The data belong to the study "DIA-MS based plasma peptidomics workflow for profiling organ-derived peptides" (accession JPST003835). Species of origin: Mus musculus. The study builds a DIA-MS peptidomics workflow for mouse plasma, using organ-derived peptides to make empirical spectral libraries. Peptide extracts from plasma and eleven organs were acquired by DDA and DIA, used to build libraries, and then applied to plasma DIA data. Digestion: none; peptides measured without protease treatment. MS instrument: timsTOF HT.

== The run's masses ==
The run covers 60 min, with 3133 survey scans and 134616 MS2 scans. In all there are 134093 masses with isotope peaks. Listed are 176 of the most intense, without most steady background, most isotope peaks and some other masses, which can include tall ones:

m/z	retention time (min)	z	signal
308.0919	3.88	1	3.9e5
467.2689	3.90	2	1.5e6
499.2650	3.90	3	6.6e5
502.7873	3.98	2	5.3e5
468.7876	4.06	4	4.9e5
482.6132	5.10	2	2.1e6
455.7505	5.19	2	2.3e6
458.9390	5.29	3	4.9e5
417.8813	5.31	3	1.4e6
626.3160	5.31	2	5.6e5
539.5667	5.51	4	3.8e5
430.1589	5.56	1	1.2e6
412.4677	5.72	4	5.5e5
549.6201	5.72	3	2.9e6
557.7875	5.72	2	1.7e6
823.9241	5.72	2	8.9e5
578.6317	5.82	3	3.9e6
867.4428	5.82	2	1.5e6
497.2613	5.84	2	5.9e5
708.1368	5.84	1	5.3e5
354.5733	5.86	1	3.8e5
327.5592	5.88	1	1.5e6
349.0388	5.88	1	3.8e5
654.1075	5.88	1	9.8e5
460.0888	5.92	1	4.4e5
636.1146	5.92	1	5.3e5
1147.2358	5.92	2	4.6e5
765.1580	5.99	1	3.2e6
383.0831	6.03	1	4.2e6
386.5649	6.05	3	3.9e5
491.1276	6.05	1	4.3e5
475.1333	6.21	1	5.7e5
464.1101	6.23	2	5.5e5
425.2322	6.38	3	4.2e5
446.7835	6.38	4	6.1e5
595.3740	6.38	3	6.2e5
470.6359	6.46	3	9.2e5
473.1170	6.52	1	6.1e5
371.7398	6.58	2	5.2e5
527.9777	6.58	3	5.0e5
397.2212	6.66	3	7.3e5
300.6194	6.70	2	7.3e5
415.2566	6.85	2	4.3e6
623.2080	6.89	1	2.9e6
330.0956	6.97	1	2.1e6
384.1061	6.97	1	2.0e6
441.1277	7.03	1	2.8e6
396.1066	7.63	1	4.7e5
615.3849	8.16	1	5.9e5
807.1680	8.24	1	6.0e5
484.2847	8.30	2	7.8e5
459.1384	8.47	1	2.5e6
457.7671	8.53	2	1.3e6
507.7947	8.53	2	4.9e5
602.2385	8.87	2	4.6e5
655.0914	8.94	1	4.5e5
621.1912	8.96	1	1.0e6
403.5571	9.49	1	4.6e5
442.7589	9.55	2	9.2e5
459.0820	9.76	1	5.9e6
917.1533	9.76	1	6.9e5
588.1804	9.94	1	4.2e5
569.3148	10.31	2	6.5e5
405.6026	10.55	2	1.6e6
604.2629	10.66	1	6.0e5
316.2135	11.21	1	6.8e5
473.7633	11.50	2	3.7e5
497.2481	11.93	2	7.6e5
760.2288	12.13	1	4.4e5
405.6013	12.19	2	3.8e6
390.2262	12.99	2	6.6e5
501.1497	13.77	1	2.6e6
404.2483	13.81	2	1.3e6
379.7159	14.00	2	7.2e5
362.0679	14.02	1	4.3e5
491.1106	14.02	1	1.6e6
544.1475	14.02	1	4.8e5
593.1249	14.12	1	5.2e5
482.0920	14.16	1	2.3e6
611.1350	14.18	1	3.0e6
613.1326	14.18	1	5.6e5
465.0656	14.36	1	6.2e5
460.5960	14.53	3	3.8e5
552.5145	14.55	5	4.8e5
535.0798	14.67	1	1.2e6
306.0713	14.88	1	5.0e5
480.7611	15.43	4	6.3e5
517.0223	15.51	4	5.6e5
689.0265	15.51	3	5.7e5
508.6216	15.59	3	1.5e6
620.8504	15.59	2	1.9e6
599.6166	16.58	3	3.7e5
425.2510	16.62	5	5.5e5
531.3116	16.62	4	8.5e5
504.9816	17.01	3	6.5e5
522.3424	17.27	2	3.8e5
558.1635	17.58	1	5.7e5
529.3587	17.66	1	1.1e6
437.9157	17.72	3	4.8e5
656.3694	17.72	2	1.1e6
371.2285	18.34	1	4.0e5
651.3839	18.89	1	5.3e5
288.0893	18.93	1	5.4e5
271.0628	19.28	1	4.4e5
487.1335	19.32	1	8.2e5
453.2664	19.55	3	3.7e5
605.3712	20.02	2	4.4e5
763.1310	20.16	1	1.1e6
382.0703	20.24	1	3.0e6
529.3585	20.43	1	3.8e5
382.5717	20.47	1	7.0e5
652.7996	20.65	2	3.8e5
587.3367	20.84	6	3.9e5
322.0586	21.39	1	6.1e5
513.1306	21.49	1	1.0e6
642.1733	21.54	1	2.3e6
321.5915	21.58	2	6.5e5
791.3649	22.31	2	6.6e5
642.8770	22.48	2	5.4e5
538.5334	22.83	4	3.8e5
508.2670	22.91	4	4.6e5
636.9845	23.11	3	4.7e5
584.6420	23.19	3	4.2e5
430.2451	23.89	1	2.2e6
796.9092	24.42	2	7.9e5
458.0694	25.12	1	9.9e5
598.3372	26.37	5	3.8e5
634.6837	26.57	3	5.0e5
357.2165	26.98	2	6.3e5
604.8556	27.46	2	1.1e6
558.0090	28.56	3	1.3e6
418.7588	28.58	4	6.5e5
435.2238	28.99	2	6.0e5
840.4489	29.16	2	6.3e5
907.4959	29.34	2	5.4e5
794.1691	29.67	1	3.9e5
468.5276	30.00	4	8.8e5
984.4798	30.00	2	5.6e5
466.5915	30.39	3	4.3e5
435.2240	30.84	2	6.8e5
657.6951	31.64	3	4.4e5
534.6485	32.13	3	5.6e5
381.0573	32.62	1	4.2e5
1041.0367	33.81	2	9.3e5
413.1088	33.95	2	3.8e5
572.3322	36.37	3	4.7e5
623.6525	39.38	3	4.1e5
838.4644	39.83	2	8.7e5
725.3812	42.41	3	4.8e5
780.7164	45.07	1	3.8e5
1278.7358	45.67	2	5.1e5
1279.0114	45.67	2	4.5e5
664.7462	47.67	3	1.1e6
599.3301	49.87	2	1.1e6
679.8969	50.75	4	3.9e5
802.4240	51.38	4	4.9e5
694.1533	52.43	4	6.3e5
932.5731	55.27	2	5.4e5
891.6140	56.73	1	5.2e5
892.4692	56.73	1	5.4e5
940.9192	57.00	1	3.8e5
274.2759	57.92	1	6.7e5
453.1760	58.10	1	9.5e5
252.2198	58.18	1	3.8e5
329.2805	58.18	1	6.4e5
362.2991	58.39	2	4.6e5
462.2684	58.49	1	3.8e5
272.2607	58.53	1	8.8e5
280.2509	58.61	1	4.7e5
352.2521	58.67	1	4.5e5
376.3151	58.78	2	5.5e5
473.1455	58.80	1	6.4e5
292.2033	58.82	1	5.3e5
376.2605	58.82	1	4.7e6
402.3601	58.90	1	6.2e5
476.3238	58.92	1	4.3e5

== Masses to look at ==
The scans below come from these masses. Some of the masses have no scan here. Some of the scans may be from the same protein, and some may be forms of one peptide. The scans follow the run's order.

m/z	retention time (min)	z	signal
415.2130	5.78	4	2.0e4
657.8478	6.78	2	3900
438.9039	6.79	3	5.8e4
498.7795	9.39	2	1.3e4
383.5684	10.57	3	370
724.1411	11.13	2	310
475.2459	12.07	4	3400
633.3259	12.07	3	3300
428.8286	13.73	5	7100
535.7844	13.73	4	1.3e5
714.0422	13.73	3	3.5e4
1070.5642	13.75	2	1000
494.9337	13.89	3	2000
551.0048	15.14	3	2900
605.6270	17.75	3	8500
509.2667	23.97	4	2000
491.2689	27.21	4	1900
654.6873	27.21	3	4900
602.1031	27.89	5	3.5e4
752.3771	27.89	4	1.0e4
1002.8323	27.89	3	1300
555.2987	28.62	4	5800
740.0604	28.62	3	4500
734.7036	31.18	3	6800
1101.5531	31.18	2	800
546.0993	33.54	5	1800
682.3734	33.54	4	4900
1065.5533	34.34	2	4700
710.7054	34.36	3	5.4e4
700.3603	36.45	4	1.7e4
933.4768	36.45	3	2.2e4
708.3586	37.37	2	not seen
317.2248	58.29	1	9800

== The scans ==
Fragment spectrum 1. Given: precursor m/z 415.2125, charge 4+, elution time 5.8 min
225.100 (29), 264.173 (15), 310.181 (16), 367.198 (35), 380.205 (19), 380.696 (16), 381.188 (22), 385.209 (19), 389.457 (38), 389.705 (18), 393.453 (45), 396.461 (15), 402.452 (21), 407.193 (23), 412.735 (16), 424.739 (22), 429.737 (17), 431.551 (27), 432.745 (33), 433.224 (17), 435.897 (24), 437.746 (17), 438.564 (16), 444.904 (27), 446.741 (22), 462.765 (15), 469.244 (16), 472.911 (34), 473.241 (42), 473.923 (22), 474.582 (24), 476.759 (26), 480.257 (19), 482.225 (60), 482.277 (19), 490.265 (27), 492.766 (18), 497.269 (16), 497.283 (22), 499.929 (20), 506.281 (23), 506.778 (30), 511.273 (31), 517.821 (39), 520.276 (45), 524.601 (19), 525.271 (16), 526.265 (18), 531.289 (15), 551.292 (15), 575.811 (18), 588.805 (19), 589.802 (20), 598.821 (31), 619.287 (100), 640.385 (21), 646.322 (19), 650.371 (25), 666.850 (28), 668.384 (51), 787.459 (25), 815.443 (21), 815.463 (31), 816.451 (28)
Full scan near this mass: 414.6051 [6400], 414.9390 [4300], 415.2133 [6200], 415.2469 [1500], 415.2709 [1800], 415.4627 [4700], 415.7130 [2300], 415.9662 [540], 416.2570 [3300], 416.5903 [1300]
Identified fragments:
m/z 225.100: b2+
m/z 367.198: y3+
m/z 381.188: int(HDK)
m/z 393.453: y13++++
m/z 407.193: int(DKY)
m/z 435.897: y11+++
m/z 446.741: b8++
m/z 482.225: y4+
m/z 511.273: b9-H2O++
m/z 520.276: b9++
m/z 588.805: b10++
m/z 619.287: y5+
m/z 646.322: b11++
Candidates, best first:
1. SHQKRAPSFHDKYG	90%
Protein: Cytochrome c oxidase subunit 7B, mitochondrial (Cox7b, P56393)

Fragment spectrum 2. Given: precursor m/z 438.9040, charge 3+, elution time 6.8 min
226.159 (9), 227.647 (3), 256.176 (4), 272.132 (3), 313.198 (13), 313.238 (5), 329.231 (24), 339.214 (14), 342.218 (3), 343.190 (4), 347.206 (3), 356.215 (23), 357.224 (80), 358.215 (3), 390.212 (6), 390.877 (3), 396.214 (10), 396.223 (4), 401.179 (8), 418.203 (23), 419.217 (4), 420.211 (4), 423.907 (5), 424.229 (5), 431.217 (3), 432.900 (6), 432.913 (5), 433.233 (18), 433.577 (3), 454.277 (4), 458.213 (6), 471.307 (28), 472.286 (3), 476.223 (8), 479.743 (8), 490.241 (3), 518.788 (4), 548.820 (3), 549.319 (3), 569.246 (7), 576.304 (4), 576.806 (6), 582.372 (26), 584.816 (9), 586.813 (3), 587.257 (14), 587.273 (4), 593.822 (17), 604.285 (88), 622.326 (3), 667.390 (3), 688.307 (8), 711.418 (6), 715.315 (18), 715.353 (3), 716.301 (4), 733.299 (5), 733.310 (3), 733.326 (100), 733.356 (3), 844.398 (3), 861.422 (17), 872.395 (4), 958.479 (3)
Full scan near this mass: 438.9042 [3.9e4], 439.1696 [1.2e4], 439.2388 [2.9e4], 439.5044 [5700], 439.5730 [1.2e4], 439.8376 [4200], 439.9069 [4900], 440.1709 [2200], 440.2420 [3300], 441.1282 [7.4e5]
Identified fragments:
m/z 256.176: b2+
m/z 329.231: a3+
m/z 339.214: b3-H2O+
m/z 343.190: int(WR)
m/z 347.206: b6-H2O++
m/z 356.215: b6++
m/z 357.224: b3+
m/z 401.179: y3-NH3+
m/z 418.203: y3+
m/z 431.217: y6++
m/z 432.900: precursor-H2O+++
m/z 433.233: precursor-NH3+++
m/z 454.277: b4+
m/z 458.213: int(WRD)
m/z 479.743: y7++
m/z 518.788: b8-NH3++
m/z 576.304: b9-NH3++
m/z 582.372: b5+
m/z 584.816: b9++
m/z 587.257: y4-NH3+
m/z 604.285: y4+
m/z 711.418: b6+
m/z 715.315: y5-H2O+
m/z 716.301: y5-NH3+
m/z 733.326: y5+
m/z 844.398: y6-NH3+
m/z 861.422: y6+
m/z 958.479: y7+
Candidates, best first:
1. RVTPKEWRDQ	99%
Protein: Cytochrome c oxidase subunit 7B, mitochondrial (Cox7b, P56393)

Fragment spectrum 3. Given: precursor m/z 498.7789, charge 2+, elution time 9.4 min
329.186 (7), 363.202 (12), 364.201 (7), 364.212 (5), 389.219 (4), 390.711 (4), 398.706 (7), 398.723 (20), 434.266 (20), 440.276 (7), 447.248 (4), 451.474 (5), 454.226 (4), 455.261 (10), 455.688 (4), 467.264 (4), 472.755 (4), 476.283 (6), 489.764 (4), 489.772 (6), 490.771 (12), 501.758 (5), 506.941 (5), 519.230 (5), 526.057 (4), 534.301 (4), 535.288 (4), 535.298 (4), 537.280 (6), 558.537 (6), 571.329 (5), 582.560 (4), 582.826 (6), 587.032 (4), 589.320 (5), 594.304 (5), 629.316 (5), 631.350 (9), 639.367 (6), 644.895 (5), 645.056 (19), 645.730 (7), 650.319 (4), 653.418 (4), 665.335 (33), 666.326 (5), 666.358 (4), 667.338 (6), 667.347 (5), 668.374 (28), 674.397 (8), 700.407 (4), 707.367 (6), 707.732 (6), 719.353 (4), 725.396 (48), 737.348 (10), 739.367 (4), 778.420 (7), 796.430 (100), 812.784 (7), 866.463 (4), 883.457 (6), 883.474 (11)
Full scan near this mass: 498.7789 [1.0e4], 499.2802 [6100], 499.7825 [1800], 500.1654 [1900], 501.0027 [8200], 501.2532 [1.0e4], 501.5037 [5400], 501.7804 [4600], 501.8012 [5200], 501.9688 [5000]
Identified fragments:
m/z 329.186: b4+
m/z 363.202: y7++
m/z 398.723: y8++
m/z 434.266: y4+
m/z 455.261: y9++
m/z 489.772: precursor-H2O++
m/z 537.280: int(PHSSK)
m/z 571.329: y5+
m/z 650.319: b7+
m/z 668.374: y6+
m/z 719.353: b8-H2O+
m/z 725.396: y7+
m/z 737.348: b8+
m/z 778.420: y8-H2O+
m/z 796.430: y8+
Candidates, best first:
1. SLAGPHSSKL	99%
Protein: Peroxisomal bifunctional enzyme (Ehhadh, Q9DBM2)

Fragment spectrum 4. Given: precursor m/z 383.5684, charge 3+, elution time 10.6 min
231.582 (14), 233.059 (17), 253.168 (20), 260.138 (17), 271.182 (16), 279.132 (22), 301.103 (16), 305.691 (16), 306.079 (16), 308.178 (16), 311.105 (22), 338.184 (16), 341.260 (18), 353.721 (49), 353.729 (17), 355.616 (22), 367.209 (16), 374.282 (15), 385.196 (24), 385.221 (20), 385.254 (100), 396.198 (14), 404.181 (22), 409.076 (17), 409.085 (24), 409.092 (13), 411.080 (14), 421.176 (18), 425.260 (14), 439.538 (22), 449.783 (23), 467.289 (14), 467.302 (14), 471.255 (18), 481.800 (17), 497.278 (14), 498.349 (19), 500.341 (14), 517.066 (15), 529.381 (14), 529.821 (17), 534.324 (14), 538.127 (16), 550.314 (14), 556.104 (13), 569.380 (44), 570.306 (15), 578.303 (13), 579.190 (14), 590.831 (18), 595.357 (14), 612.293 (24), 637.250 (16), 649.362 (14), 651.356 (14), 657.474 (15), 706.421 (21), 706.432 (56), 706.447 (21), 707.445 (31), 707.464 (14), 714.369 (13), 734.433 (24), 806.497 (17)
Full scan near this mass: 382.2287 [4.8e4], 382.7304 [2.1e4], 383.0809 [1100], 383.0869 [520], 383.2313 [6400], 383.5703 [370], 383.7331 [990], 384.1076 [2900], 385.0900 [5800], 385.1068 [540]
Identified fragments:
m/z 353.721: y6++
m/z 385.254: y3+
m/z 467.302: y8++
m/z 569.380: y5+
m/z 651.356: b6+
m/z 706.432: y6+
Candidates, best first:
1. TNKVHAIPLR	99%
Protein: Guanine nucleotide-binding protein G(I)/G(S)/G(T) subunit beta-2 (Gnb2, P62880) (or a close relative)

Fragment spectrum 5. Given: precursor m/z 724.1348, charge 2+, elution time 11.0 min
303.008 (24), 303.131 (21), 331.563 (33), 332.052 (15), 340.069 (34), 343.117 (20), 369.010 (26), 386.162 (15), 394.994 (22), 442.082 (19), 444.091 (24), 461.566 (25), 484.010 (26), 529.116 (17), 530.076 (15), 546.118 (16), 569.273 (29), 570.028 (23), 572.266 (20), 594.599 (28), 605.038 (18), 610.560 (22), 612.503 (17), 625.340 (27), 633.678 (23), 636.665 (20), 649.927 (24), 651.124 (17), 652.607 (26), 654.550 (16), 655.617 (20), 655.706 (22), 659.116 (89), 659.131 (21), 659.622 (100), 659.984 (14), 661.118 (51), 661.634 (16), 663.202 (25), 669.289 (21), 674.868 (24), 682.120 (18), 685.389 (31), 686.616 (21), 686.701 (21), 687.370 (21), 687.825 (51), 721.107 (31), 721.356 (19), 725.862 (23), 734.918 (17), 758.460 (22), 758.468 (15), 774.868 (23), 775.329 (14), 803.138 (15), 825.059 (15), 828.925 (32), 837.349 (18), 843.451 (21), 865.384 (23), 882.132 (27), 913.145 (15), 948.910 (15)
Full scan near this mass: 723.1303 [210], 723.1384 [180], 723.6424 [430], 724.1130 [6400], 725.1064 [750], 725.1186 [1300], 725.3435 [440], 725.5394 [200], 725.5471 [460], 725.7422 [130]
Identified fragments: none made
Candidates, best first: not identified

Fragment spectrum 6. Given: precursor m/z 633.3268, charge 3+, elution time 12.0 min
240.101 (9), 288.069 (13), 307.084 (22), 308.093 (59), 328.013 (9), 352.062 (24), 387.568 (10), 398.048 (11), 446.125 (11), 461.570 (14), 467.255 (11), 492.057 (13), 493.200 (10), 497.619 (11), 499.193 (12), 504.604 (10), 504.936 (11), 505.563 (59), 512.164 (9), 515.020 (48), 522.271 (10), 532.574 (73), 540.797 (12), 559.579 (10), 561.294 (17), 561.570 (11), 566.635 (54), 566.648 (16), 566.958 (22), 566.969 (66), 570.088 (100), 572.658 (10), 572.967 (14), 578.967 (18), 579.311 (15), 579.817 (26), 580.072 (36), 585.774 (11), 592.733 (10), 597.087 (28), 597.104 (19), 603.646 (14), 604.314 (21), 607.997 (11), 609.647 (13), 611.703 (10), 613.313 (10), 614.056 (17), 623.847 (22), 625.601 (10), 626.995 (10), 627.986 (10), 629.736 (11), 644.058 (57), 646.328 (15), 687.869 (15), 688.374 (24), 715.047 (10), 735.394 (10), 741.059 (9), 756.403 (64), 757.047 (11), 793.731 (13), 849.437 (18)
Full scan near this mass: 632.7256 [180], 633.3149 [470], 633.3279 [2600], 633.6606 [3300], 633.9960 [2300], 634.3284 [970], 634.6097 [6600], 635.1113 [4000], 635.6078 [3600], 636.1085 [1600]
Identified fragments:
m/z 504.604: y11+++
m/z 504.936: y11+++ isotope
m/z 566.635: y12+++
m/z 566.969: y12+++ isotope
m/z 609.647: y13+++
m/z 623.847: y9++
m/z 687.869: y10++
m/z 688.374: y10++ isotope
m/z 756.403: y11++
m/z 849.437: y12++
Candidates, best first:
1. AEWHQWKSTHRRLY	90%
Protein: Procathepsin L (Ctsl, P06797)

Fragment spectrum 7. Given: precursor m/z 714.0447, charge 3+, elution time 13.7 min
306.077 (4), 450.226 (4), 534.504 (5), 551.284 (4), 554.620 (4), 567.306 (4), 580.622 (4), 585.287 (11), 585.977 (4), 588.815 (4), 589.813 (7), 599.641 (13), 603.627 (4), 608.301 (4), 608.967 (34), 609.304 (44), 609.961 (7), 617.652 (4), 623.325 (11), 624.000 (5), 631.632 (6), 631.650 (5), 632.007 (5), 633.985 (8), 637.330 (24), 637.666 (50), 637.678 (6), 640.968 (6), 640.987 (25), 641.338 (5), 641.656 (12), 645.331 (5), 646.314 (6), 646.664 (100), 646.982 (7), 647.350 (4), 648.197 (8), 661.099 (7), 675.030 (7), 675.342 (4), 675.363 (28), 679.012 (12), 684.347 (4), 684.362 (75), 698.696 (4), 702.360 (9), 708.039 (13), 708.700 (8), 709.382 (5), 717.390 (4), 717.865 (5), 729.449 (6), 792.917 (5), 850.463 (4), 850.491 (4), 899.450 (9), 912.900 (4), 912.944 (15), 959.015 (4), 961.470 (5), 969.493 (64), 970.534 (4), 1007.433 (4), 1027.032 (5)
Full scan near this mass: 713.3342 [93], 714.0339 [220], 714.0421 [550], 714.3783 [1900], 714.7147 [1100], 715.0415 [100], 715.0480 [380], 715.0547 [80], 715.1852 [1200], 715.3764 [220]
Identified fragments:
m/z 551.284: y10++
m/z 646.314: b11++
m/z 708.039: precursor-H2O+++
m/z 912.944: b16++
m/z 969.493: b17++
m/z 1027.032: y18++
Candidates, best first:
1. SHQKRAPSFHDKYGNAILA	90%
Protein: Cytochrome c oxidase subunit 7B, mitochondrial (Cox7b, P56393)

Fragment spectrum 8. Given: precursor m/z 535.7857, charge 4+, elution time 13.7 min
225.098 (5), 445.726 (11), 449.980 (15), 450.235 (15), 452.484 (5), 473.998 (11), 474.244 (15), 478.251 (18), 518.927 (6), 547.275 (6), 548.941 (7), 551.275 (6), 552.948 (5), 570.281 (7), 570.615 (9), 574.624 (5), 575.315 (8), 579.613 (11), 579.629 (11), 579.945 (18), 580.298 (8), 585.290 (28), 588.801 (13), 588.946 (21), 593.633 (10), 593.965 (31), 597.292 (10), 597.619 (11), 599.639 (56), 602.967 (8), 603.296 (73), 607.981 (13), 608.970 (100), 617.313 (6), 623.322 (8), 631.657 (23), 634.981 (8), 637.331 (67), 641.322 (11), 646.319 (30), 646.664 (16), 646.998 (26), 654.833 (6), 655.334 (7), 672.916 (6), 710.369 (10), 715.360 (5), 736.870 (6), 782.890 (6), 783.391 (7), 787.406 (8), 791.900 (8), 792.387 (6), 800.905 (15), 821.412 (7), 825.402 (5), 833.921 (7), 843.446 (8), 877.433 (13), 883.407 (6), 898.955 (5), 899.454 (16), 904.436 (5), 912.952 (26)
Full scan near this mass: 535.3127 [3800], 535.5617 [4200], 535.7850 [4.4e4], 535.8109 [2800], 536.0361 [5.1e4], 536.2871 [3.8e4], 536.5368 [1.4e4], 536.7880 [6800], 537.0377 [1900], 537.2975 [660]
Relative to scan 1, this peptide measures about 482.29 Da heavier. The peaks in common include scan 1's b2+, b10++ and b11++.
Identified fragments:
m/z 225.098: b2+
m/z 474.244: y9-NH3++
m/z 478.251: y13+++
m/z 547.275: b14+++
m/z 580.298: b10-NH3++
m/z 585.290: b15+++
m/z 588.801: b10++
m/z 608.970: b16+++
m/z 646.319: b11++
m/z 646.664: b17+++
m/z 646.998: b17+++ isotope
m/z 710.369: b12++
m/z 782.890: b13-H2O++
m/z 783.391: b13-NH3++
m/z 791.900: b13++
m/z 877.433: b15++
m/z 904.436: b16-NH3++
m/z 912.952: b16++
Candidates, best first:
1. SHQKRAPSFHDKYGNAILA	99%
Protein: Cytochrome c oxidase subunit 7B, mitochondrial (Cox7b, P56393)

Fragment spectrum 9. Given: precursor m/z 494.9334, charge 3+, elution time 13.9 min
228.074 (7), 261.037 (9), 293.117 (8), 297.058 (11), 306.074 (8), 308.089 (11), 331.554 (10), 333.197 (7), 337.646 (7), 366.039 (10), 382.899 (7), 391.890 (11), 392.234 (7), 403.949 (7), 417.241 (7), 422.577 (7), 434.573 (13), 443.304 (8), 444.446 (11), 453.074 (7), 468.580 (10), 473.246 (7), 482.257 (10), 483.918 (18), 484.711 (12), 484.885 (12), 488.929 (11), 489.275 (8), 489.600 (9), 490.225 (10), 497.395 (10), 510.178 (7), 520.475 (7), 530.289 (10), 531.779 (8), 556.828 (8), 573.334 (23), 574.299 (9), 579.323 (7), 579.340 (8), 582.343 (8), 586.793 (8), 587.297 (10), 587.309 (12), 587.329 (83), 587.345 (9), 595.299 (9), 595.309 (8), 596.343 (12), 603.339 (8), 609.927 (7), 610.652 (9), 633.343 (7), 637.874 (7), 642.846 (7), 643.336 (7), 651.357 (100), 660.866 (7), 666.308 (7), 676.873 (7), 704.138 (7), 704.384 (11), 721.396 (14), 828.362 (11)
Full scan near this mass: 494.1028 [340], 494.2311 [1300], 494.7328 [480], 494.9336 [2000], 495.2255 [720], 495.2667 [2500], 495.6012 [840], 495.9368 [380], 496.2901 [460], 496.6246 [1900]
Identified fragments:
m/z 293.117: y2-NH3+
m/z 473.246: b4-NH3+
m/z 488.929: precursor-H2O+++
m/z 587.329: b11++
m/z 595.309: y11-NH3++
m/z 633.343: y5-NH3+
m/z 642.846: b12-NH3++
m/z 651.357: b12++
m/z 704.384: y6-NH3+
m/z 721.396: y6+
Candidates, best first:
1. YLRGSGQARALQY	90%
Protein: Peroxisomal bifunctional enzyme (Ehhadh, Q9DBM2)

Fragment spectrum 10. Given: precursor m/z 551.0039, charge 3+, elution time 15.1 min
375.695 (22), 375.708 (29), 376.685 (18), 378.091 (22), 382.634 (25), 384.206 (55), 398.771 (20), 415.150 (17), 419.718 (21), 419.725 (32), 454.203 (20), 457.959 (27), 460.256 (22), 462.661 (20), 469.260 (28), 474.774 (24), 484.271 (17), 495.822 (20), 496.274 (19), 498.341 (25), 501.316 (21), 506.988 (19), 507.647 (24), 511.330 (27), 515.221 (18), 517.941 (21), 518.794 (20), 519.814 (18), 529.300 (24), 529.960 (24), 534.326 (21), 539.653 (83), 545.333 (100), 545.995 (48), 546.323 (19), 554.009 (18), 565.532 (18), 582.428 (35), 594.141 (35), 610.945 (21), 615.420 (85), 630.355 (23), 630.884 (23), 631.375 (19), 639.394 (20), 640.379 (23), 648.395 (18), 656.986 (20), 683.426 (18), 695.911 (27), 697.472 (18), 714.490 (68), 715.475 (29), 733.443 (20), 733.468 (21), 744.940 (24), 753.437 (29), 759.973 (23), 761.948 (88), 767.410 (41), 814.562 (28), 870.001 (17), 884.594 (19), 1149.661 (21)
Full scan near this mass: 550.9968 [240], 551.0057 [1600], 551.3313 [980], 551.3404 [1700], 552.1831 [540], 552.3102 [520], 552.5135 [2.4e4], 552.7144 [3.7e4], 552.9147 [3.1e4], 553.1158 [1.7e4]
Identified fragments:
m/z 375.695: b7-NH3++
m/z 384.206: b7++
m/z 398.771: y7-NH3++
m/z 419.725: b8++
m/z 460.256: b9-H2O++
m/z 469.260: b9++
m/z 511.330: y9++
m/z 518.794: b10++
m/z 529.300: b5+
m/z 545.333: precursor-NH3+++
m/z 615.420: y5+
m/z 630.355: b6+
m/z 714.490: y6+
m/z 733.443: y13++
m/z 753.437: y14-NH3++
m/z 759.973: b14++
m/z 761.948: y14++
m/z 767.410: b7+
m/z 884.594: y8+
m/z 1149.661: b11+
Candidates, best first:
1. KGTEITHAVVIKKLN	99%
Protein: Eukaryotic translation initiation factor 3 subunit C (Eif3c, Q8R1B4)

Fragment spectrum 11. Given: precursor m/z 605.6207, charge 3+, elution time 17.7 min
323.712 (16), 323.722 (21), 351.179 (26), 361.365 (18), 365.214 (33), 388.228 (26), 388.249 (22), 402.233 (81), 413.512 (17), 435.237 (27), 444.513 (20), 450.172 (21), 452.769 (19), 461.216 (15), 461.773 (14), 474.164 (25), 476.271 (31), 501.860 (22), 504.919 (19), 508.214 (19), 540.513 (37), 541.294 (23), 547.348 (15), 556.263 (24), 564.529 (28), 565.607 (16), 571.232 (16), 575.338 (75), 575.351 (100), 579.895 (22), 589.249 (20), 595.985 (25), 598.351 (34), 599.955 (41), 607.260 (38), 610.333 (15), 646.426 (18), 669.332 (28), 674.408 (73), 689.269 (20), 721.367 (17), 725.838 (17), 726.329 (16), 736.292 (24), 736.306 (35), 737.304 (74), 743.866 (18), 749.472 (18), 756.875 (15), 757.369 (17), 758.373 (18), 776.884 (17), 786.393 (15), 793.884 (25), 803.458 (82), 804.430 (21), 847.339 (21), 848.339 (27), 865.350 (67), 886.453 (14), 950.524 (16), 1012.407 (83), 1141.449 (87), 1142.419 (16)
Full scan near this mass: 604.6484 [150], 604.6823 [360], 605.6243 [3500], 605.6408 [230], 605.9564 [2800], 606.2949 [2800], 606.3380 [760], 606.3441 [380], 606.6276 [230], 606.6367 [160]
Identified fragments:
m/z 402.233: b7++
m/z 547.348: a5+
m/z 571.232: y9++
m/z 575.338: b5+
m/z 589.249: y5-H2O+
m/z 599.955: precursor-NH3+++
m/z 607.260: y5+
m/z 669.332: b11++
m/z 674.408: b6+
m/z 725.838: y12++
m/z 736.306: y6+
m/z 803.458: b7+
m/z 847.339: y7-H2O+
m/z 865.350: y7+
m/z 950.524: b8+
m/z 1012.407: y8+
m/z 1141.449: y9+
Candidates, best first:
1. RHAPLVEFEEEESDK	99%
Protein: Methylcrotonoyl-CoA carboxylase subunit alpha, mitochondrial (Mccc1, Q99MR8)

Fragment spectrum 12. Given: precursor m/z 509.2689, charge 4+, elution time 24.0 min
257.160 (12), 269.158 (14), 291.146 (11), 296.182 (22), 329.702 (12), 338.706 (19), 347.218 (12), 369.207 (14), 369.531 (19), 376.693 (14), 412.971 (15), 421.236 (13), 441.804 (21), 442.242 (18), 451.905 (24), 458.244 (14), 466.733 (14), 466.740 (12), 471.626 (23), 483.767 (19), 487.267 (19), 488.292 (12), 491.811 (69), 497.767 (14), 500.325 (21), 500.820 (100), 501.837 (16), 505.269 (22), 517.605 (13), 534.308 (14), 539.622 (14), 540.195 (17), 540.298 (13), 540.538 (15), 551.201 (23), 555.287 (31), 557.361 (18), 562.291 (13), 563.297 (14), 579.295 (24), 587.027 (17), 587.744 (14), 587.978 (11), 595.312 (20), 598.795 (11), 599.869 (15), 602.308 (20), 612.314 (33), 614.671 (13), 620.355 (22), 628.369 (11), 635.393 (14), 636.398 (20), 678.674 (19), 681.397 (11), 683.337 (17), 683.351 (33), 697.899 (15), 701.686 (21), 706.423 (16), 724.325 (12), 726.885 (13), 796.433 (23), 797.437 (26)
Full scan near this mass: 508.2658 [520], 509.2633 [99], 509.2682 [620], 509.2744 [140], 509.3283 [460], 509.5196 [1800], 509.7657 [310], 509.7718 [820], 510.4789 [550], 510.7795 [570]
Identified fragments:
m/z 442.242: y9++
m/z 458.244: y4+
m/z 555.287: y5+
m/z 562.291: b6-H2O+
m/z 587.978: y16+++
m/z 612.314: y6+
m/z 683.351: y7+
m/z 796.433: y8+
Candidates, best first:
1. QGSPPLKEWQSLAGPHSSK	90%
Protein: Peroxisomal bifunctional enzyme (Ehhadh, Q9DBM2)

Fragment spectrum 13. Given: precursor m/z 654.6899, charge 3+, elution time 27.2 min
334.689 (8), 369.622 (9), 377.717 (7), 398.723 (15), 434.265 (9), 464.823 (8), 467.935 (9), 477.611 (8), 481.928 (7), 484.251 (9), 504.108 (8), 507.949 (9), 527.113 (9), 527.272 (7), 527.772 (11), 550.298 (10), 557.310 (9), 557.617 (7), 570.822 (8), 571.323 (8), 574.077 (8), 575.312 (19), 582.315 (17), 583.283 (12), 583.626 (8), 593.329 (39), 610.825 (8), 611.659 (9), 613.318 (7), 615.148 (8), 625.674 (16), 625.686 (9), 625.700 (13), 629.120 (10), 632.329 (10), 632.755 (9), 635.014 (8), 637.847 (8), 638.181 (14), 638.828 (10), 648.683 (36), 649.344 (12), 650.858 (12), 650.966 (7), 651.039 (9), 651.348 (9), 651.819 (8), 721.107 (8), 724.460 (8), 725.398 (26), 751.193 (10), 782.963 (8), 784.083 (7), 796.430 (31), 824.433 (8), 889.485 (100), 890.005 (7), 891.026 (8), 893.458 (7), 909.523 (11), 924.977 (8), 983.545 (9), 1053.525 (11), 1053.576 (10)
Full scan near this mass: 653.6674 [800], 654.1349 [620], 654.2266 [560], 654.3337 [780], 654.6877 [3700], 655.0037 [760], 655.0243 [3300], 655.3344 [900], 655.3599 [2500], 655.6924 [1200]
Compared with scan 3, the neutral mass is about 965.50 Da heavier. The peaks in common include scan 3's y4+, y5+, y7+, y8+ and y8++.
Identified fragments:
m/z 334.689: y6++
m/z 398.723: y8++
m/z 434.265: y4+
m/z 527.272: b9++
m/z 557.310: int(LKEW)
m/z 571.323: y5+
m/z 575.312: b10-NH3++
m/z 593.329: y16+++
m/z 610.825: b11-NH3++
m/z 625.674: y17+++
m/z 638.828: b12-H2O++
m/z 648.683: precursor-H2O+++
m/z 651.348: y6-NH3+
m/z 725.398: y7+
m/z 796.430: y8+
m/z 889.485: y16++
m/z 909.523: y9+
m/z 1053.525: b9+
Candidates, best first:
1. SPPLKEWQSLAGPHSSKL	90%
Protein: Peroxisomal bifunctional enzyme (Ehhadh, Q9DBM2)

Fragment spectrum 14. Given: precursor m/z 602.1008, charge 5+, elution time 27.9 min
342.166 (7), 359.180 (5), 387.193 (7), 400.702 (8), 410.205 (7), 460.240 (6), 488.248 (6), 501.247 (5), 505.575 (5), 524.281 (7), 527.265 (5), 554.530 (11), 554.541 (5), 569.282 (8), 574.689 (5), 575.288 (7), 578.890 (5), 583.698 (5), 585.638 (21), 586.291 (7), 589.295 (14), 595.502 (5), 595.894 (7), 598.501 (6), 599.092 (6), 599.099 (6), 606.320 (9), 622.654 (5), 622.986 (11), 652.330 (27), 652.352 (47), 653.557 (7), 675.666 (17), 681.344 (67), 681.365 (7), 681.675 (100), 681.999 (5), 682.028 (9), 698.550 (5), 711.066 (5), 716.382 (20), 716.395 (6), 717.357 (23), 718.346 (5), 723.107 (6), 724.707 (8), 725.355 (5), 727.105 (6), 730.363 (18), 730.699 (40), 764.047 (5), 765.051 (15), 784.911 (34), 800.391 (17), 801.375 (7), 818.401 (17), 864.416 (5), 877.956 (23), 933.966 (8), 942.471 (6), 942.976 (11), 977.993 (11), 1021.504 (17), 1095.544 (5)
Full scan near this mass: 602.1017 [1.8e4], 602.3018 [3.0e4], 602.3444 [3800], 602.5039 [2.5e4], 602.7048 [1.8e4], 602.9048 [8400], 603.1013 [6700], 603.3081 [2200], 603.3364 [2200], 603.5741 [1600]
Identified fragments:
m/z 359.180: b6++
m/z 400.702: b7-H2O++
m/z 488.248: int(PKFD)
m/z 585.638: y13+++
m/z 589.295: b5+
m/z 598.501: precursor-H2O^5
m/z 652.330: y15+++
m/z 652.352: y10++
m/z 681.344: y16+++
m/z 681.675: y16+++ isotope
m/z 716.382: y11++
m/z 717.357: b6+
m/z 730.363: y17+++
m/z 730.699: y17+++ isotope
m/z 764.047: y18+++
m/z 784.911: y12++
m/z 800.391: b7-H2O+
m/z 801.375: b7-NH3+
m/z 818.401: b7+
m/z 877.956: y13++
m/z 933.966: y14-NH3++
m/z 942.471: y14++
m/z 942.976: y14++ isotope
m/z 977.993: y15++
m/z 1021.504: y16++
Candidates, best first:
1. TPKFDQTFSAEWHQWKSTHRRLYG	90%
Protein: Procathepsin L (Ctsl, P06797)

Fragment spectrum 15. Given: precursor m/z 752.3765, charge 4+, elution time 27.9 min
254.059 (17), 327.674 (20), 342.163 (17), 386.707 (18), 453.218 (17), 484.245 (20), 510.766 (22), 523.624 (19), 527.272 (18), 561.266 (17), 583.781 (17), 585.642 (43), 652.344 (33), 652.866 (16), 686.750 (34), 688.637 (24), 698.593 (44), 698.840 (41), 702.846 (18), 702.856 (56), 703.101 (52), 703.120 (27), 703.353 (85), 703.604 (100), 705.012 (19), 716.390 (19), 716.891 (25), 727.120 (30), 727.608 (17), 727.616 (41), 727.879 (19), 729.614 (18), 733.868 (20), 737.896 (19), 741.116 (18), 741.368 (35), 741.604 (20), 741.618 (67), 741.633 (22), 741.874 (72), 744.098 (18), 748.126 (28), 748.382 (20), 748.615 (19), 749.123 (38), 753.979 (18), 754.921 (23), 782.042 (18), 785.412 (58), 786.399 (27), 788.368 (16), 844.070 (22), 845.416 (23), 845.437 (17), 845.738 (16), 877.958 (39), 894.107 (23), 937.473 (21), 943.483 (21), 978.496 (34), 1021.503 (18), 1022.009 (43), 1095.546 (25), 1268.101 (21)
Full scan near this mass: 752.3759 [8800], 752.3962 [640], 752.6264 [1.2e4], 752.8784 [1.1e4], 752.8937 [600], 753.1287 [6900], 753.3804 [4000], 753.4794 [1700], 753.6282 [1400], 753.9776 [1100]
The same neutral mass as scan 14, in a different charge state and at about the same time. Recurring here: scan 14's y11++, y13++, y13+++, y15+++ and y16++.
Identified fragments:
m/z 523.624: y12+++
m/z 585.642: y13+++
m/z 652.344: y15+++
m/z 702.856: y22++++
m/z 703.101: y22++++ isotope
m/z 703.353: y22++++ 2nd isotope
m/z 703.604: y22++++ 3rd isotope
m/z 716.390: y11++
m/z 716.891: y11++ isotope
m/z 727.120: y23++++
m/z 748.126: precursor-NH3++++
m/z 748.382: precursor-NH3++++ isotope
m/z 788.368: b13++
m/z 877.958: y13++
m/z 894.107: y21+++
m/z 1021.503: y16++
m/z 1022.009: y16++ isotope
Candidates, best first:
1. TPKFDQTFSAEWHQWKSTHRRLYG	60%
Protein: Procathepsin L (Ctsl, P06797), if the peptide is right

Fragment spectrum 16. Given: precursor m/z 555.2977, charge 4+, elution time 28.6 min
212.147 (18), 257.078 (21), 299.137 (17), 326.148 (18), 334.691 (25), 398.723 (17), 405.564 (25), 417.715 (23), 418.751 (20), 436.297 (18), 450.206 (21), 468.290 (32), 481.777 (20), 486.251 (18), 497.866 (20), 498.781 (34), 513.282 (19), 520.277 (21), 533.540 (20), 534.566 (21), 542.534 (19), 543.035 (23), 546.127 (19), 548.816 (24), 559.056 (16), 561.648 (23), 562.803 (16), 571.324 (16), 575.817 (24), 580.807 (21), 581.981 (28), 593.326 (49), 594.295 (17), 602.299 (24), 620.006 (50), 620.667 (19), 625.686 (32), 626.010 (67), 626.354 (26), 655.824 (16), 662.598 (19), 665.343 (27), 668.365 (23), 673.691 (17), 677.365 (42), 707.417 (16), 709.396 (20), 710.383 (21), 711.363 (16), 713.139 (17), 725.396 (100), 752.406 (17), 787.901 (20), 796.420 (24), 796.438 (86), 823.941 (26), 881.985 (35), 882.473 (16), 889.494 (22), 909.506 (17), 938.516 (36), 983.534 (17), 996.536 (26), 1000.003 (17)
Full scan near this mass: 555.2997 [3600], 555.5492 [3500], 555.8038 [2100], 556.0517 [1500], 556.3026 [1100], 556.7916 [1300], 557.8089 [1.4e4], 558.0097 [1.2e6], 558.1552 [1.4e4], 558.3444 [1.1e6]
Against scan 13, the neutral mass is about 256.11 Da heavier. The peaks in common include that scan's y6++, y7+, y8+, y8++, y9+, y16++, y16+++ and y17+++.
Identified fragments:
m/z 326.148: b4-H2O+
m/z 334.691: y6++
m/z 398.723: y8++
m/z 498.781: y10++
m/z 562.803: y11++
m/z 571.324: y5+
m/z 593.326: y16+++
m/z 625.686: y17+++
m/z 668.365: y6+
m/z 673.691: y19+++
m/z 711.363: y13-H2O++
m/z 725.396: y7+
m/z 796.438: y8+
m/z 889.494: y16++
m/z 909.506: y9+
m/z 996.536: y10+
Candidates, best first:
1. AQGSPPLKEWQSLAGPHSSKL	99%
Protein: Peroxisomal bifunctional enzyme (Ehhadh, Q9DBM2)

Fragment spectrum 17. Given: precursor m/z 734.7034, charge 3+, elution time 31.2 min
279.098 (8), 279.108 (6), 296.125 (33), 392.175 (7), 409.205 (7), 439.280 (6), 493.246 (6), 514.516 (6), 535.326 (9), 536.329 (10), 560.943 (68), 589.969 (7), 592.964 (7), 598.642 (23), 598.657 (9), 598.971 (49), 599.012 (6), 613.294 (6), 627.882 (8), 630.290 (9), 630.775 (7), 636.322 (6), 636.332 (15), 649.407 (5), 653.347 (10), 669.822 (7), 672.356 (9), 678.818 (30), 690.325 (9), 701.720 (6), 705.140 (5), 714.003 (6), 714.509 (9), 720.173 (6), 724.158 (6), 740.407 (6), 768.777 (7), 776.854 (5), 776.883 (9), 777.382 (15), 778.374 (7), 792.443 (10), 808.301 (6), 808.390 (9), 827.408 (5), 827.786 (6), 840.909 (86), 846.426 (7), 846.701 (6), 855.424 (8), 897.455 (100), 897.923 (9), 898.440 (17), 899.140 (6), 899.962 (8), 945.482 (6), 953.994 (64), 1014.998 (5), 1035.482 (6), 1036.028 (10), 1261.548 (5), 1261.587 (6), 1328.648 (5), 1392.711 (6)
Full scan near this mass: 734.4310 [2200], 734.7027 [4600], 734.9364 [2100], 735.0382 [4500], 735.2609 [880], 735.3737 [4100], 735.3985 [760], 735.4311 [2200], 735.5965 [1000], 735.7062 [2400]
Identified fragments:
m/z 279.098: y2-NH3+
m/z 296.125: y2+
m/z 392.175: y3-NH3+
m/z 409.205: y3+
m/z 535.326: int(PPVQI)
m/z 630.290: b11++
m/z 669.822: b12-H2O++
m/z 678.818: b12++
m/z 776.883: b14++
m/z 777.382: b14++ isotope
m/z 808.390: b7+
m/z 840.909: b15++
m/z 897.455: b16++
m/z 945.482: b17-NH3++
m/z 953.994: b17++
Candidates, best first:
1. SHLQDNIQHADPPVQILYN	90%
Protein: Eukaryotic translation initiation factor 3 subunit C (Eif3c, Q8R1B4)

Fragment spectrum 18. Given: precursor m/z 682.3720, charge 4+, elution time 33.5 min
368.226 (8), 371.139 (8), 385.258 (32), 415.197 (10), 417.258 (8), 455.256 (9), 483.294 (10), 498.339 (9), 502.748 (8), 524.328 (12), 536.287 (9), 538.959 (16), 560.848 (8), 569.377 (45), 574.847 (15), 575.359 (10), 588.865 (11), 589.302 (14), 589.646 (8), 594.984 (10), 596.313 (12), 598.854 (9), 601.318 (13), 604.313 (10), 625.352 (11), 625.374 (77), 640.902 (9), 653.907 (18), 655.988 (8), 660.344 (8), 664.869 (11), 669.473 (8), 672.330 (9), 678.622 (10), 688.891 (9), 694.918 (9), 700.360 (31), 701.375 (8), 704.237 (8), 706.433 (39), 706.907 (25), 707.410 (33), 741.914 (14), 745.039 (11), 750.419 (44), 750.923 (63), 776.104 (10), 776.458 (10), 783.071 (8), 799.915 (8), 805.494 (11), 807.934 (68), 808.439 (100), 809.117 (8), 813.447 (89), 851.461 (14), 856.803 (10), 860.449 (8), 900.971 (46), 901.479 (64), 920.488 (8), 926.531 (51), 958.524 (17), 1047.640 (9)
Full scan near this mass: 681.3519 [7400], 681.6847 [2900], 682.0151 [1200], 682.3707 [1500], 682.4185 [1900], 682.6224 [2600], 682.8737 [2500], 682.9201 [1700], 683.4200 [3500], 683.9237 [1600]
Against scan 4, this peptide measures about 1577.78 Da heavier. Shared peaks include that scan's y3+, y5+ and y6+.
Identified fragments:
m/z 368.226: y3-NH3+
m/z 385.258: y3+
m/z 415.197: int(IWD)
m/z 417.258: y11+++
m/z 455.256: b9-NH3++
m/z 498.339: y4+
m/z 524.328: y9++
m/z 538.959: y14+++
m/z 569.377: y5+
m/z 574.847: y10++
m/z 625.374: y11++
m/z 700.360: b7+
m/z 706.433: y6+
m/z 706.907: y12++
m/z 707.410: y12++ isotope
m/z 741.914: y13-NH3++
m/z 750.419: y13++
m/z 750.923: y13++ isotope
m/z 805.494: y7+
m/z 807.934: y14++
m/z 808.439: y14++ isotope
m/z 813.447: b8+
m/z 851.461: b23+++
m/z 856.803: y22+++
m/z 900.971: y15++
m/z 901.479: y15++ isotope
m/z 926.531: b9+
m/z 1047.640: y9+
Candidates, best first:
1. ASQDGKLIIWDSYTTNKVHAIPLR	99%
Protein: Guanine nucleotide-binding protein G(I)/G(S)/G(T) subunit beta-2 (Gnb2, P62880) (or a close relative)

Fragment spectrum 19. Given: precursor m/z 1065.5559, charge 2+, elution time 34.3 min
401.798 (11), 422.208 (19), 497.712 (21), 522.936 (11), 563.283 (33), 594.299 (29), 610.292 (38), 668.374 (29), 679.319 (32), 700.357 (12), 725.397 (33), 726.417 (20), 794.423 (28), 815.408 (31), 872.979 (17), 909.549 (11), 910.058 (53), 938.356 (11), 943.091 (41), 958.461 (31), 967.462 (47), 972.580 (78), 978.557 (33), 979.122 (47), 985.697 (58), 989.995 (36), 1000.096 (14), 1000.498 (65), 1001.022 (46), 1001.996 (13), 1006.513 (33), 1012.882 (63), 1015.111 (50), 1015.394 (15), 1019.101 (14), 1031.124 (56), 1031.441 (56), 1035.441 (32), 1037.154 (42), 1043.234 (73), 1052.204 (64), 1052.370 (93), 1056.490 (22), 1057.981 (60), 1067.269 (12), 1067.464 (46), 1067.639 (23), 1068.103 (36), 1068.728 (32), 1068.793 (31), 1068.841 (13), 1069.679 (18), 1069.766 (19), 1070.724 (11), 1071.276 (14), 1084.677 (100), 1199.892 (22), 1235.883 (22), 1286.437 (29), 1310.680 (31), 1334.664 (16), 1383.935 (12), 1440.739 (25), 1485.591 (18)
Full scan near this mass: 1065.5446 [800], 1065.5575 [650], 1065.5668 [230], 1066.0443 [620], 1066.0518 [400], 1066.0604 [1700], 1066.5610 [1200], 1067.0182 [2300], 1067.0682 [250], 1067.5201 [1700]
Identified fragments:
m/z 563.283: b6+
m/z 668.374: y6+
m/z 725.397: y7+
m/z 1001.022: y19-H2O++
m/z 1006.513: b9+
m/z 1310.680: y12+
m/z 1334.664: b12+
Candidates, best first:
1. (pyro)-QGSPPLKEWQSLAGPHSSKL	90%
Protein: Peroxisomal bifunctional enzyme (Ehhadh, Q9DBM2)

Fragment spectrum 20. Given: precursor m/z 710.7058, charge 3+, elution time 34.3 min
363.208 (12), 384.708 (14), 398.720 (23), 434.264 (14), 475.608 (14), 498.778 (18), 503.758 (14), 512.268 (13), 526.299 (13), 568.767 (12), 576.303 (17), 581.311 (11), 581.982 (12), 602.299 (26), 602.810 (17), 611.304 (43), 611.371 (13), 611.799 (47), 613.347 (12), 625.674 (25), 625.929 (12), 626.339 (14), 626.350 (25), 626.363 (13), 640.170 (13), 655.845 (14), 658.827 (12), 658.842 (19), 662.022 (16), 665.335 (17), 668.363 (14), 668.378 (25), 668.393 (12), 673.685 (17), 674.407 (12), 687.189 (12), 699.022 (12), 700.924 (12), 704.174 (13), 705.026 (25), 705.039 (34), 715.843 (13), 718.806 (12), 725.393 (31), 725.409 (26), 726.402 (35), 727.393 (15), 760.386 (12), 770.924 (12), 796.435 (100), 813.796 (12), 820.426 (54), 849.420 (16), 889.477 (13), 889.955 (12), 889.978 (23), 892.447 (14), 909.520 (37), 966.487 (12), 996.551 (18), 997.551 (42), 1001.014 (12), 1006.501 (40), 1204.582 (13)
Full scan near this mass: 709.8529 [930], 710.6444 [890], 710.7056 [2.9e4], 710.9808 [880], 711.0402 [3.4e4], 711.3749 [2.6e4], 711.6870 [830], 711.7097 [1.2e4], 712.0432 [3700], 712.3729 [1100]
The same neutral mass as scan 19, at another charge and at about the same time. Shared peaks include scan 19's b9+, y6+ and y7+.
Identified fragments:
m/z 363.208: y7++
m/z 398.720: y8++
m/z 434.264: y4+
m/z 498.778: y10++
m/z 503.758: b9++
m/z 602.299: b11-H2O++
m/z 611.304: b11++
m/z 625.674: y17+++
m/z 655.845: y12++
m/z 658.842: b12-H2O++
m/z 668.378: y6+
m/z 705.026: precursor-NH3+++
m/z 725.393: y7+
m/z 796.435: y8+
m/z 820.426: b8+
m/z 889.477: y16++
m/z 889.978: y16++ isotope
m/z 892.447: b17++
m/z 909.520: y9+
m/z 996.551: y10+
m/z 1006.501: b9+
m/z 1204.582: b11-NH3+
Candidates, best first:
1. (pyro)-QGSPPLKEWQSLAGPHSSKL	99%
Protein: Peroxisomal bifunctional enzyme (Ehhadh, Q9DBM2)

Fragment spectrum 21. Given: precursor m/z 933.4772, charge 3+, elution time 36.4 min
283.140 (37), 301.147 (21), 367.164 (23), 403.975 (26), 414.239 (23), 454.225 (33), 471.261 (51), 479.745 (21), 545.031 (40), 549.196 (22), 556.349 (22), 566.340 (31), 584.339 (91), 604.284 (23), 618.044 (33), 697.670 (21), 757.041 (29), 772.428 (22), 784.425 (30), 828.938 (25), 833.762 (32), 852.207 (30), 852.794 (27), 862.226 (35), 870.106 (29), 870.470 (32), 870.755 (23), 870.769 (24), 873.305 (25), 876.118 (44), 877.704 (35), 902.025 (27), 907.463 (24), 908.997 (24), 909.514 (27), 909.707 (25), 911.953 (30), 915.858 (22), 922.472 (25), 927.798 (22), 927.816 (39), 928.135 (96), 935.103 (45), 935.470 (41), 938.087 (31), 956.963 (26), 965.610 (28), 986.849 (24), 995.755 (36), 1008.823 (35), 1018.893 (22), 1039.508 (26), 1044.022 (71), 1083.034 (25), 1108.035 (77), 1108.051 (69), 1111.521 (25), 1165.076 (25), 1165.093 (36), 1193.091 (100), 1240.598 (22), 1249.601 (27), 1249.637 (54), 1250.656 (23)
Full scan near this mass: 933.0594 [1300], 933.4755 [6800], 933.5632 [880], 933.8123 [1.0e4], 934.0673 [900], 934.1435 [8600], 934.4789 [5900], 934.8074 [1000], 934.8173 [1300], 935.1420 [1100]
Identified fragments:
m/z 283.140: b3-H2O+
m/z 301.147: b3+
m/z 367.164: y5++
m/z 414.239: b4+
m/z 454.225: b5-NH3+
m/z 471.261: b5+
m/z 479.745: y7++
m/z 556.349: a6+
m/z 566.340: b6-H2O+
m/z 584.339: b6+
m/z 604.284: y4+
m/z 784.425: y13++
m/z 911.953: b17-H2O++
m/z 927.798: precursor-NH3+++
m/z 1108.035: y18++
m/z 1193.091: y20++
m/z 1249.637: y21++
Candidates, best first:
1. ATQIGIEWNMSPVGRVTPKEWRDQ	90%
Protein: Cytochrome c oxidase subunit 7B, mitochondrial (Cox7b, P56393)

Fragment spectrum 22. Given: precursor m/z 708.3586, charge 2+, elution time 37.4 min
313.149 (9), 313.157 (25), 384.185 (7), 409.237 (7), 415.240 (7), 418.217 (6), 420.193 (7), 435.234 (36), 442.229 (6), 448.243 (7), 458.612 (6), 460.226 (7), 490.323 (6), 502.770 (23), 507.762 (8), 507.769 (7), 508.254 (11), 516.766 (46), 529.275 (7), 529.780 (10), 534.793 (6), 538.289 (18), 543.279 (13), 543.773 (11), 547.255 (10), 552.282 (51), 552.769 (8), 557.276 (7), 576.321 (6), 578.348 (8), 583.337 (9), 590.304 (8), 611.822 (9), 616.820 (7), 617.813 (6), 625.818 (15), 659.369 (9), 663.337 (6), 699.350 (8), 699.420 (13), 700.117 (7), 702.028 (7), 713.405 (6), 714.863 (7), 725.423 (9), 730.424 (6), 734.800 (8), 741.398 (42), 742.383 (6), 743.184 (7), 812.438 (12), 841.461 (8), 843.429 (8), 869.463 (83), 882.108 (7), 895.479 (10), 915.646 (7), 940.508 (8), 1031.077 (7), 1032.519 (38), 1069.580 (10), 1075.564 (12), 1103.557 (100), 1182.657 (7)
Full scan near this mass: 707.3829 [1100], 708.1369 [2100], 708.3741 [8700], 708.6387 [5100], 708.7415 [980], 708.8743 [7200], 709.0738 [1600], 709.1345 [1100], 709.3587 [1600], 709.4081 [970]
Identified fragments:
m/z 313.157: y2+
m/z 384.185: y3+
m/z 435.234: b9++
m/z 507.762: b10-H2O++
m/z 508.254: b10-NH3++
m/z 516.766: b10++
m/z 543.279: b11-H2O++
m/z 543.773: b11-NH3++
m/z 547.255: y4+
m/z 552.282: b11++
m/z 557.276: b6+
m/z 616.820: b12-H2O++
m/z 625.818: b12++
m/z 699.350: precursor-H2O++
m/z 713.405: a8+
m/z 741.398: b8+
m/z 841.461: a9+
m/z 869.463: b9+
m/z 1032.519: b10+
m/z 1075.564: a11+
m/z 1103.557: b11+
Candidates, best first:
1. GSGQARALQYAFF	99%
Protein: Peroxisomal bifunctional enzyme (Ehhadh, Q9DBM2)

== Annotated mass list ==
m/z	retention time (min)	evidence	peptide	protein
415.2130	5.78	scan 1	SHQKRAPSFHDKYG	Cox7b
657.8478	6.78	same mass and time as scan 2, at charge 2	RVTPKEWRDQ	Cox7b
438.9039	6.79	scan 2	RVTPKEWRDQ	Cox7b
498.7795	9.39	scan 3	SLAGPHSSKL	Ehhadh
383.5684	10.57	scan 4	TNKVHAIPLR	Gnb2 (or a close relative)
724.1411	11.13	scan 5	no label	-
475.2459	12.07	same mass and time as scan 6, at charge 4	AEWHQWKSTHRRLY	Ctsl
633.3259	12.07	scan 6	AEWHQWKSTHRRLY	Ctsl
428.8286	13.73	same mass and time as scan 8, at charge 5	SHQKRAPSFHDKYGNAILA	Cox7b
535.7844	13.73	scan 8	SHQKRAPSFHDKYGNAILA	Cox7b
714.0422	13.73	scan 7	SHQKRAPSFHDKYGNAILA	Cox7b
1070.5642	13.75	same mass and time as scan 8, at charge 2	SHQKRAPSFHDKYGNAILA	Cox7b
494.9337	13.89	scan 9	YLRGSGQARALQY	Ehhadh
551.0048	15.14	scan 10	KGTEITHAVVIKKLN	Eif3c
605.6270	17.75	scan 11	RHAPLVEFEEEESDK	Mccc1
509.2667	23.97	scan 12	QGSPPLKEWQSLAGPHSSK	Ehhadh
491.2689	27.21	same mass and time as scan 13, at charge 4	SPPLKEWQSLAGPHSSKL	Ehhadh
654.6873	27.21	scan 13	SPPLKEWQSLAGPHSSKL	Ehhadh
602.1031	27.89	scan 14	TPKFDQTFSAEWHQWKSTHRRLYG	Ctsl
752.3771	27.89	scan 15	TPKFDQTFSAEWHQWKSTHRRLYG (uncertain)	Ctsl, if the peptide is right
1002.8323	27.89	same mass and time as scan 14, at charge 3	TPKFDQTFSAEWHQWKSTHRRLYG	Ctsl
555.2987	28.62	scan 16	AQGSPPLKEWQSLAGPHSSKL	Ehhadh
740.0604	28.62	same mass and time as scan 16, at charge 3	AQGSPPLKEWQSLAGPHSSKL	Ehhadh
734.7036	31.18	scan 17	SHLQDNIQHADPPVQILYN	Eif3c
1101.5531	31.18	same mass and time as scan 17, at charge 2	SHLQDNIQHADPPVQILYN	Eif3c
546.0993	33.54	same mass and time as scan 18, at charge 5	ASQDGKLIIWDSYTTNKVHAIPLR	Gnb2 (or a close relative)
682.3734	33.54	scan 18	ASQDGKLIIWDSYTTNKVHAIPLR	Gnb2 (or a close relative)
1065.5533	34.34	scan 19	(pyro)-QGSPPLKEWQSLAGPHSSKL	Ehhadh
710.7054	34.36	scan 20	(pyro)-QGSPPLKEWQSLAGPHSSKL	Ehhadh
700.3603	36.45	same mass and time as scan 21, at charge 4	ATQIGIEWNMSPVGRVTPKEWRDQ	Cox7b
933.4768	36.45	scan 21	ATQIGIEWNMSPVGRVTPKEWRDQ	Cox7b
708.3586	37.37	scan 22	GSGQARALQYAFF	Ehhadh
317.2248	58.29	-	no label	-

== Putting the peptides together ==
- Scans 1, 2, 7, 8 and 21: 4 peptides of Cytochrome c oxidase subunit 7B, mitochondrial (Cox7b, P56393). These scans cover residues 25-43 and 57-80 of its 80 residues.
- Scans 3, 9, 12, 13, 16, 19, 20 and 22: 7 peptides of Peroxisomal bifunctional enzyme (Ehhadh, Q9DBM2). These scans cover residues 256-271 and 698-718 of its 718 residues.
- Scans 4 and 18: 2 peptides of Guanine nucleotide-binding protein G(I)/G(S)/G(T) subunit beta-2 (Gnb2, P62880). These scans cover residues 73-96 of its 340 residues. Each could also come from a close relative.
- Scans 6 and 14: 2 peptides of Procathepsin L (Ctsl, P06797). These scans cover residues 18-41 of its 334 residues. Scan 15 may belong here too.
- Scans 10 and 17: 2 peptides of Eukaryotic translation initiation factor 3 subunit C (Eif3c, Q8R1B4). These scans cover residues 318-332 and 590-608 of its 911 residues.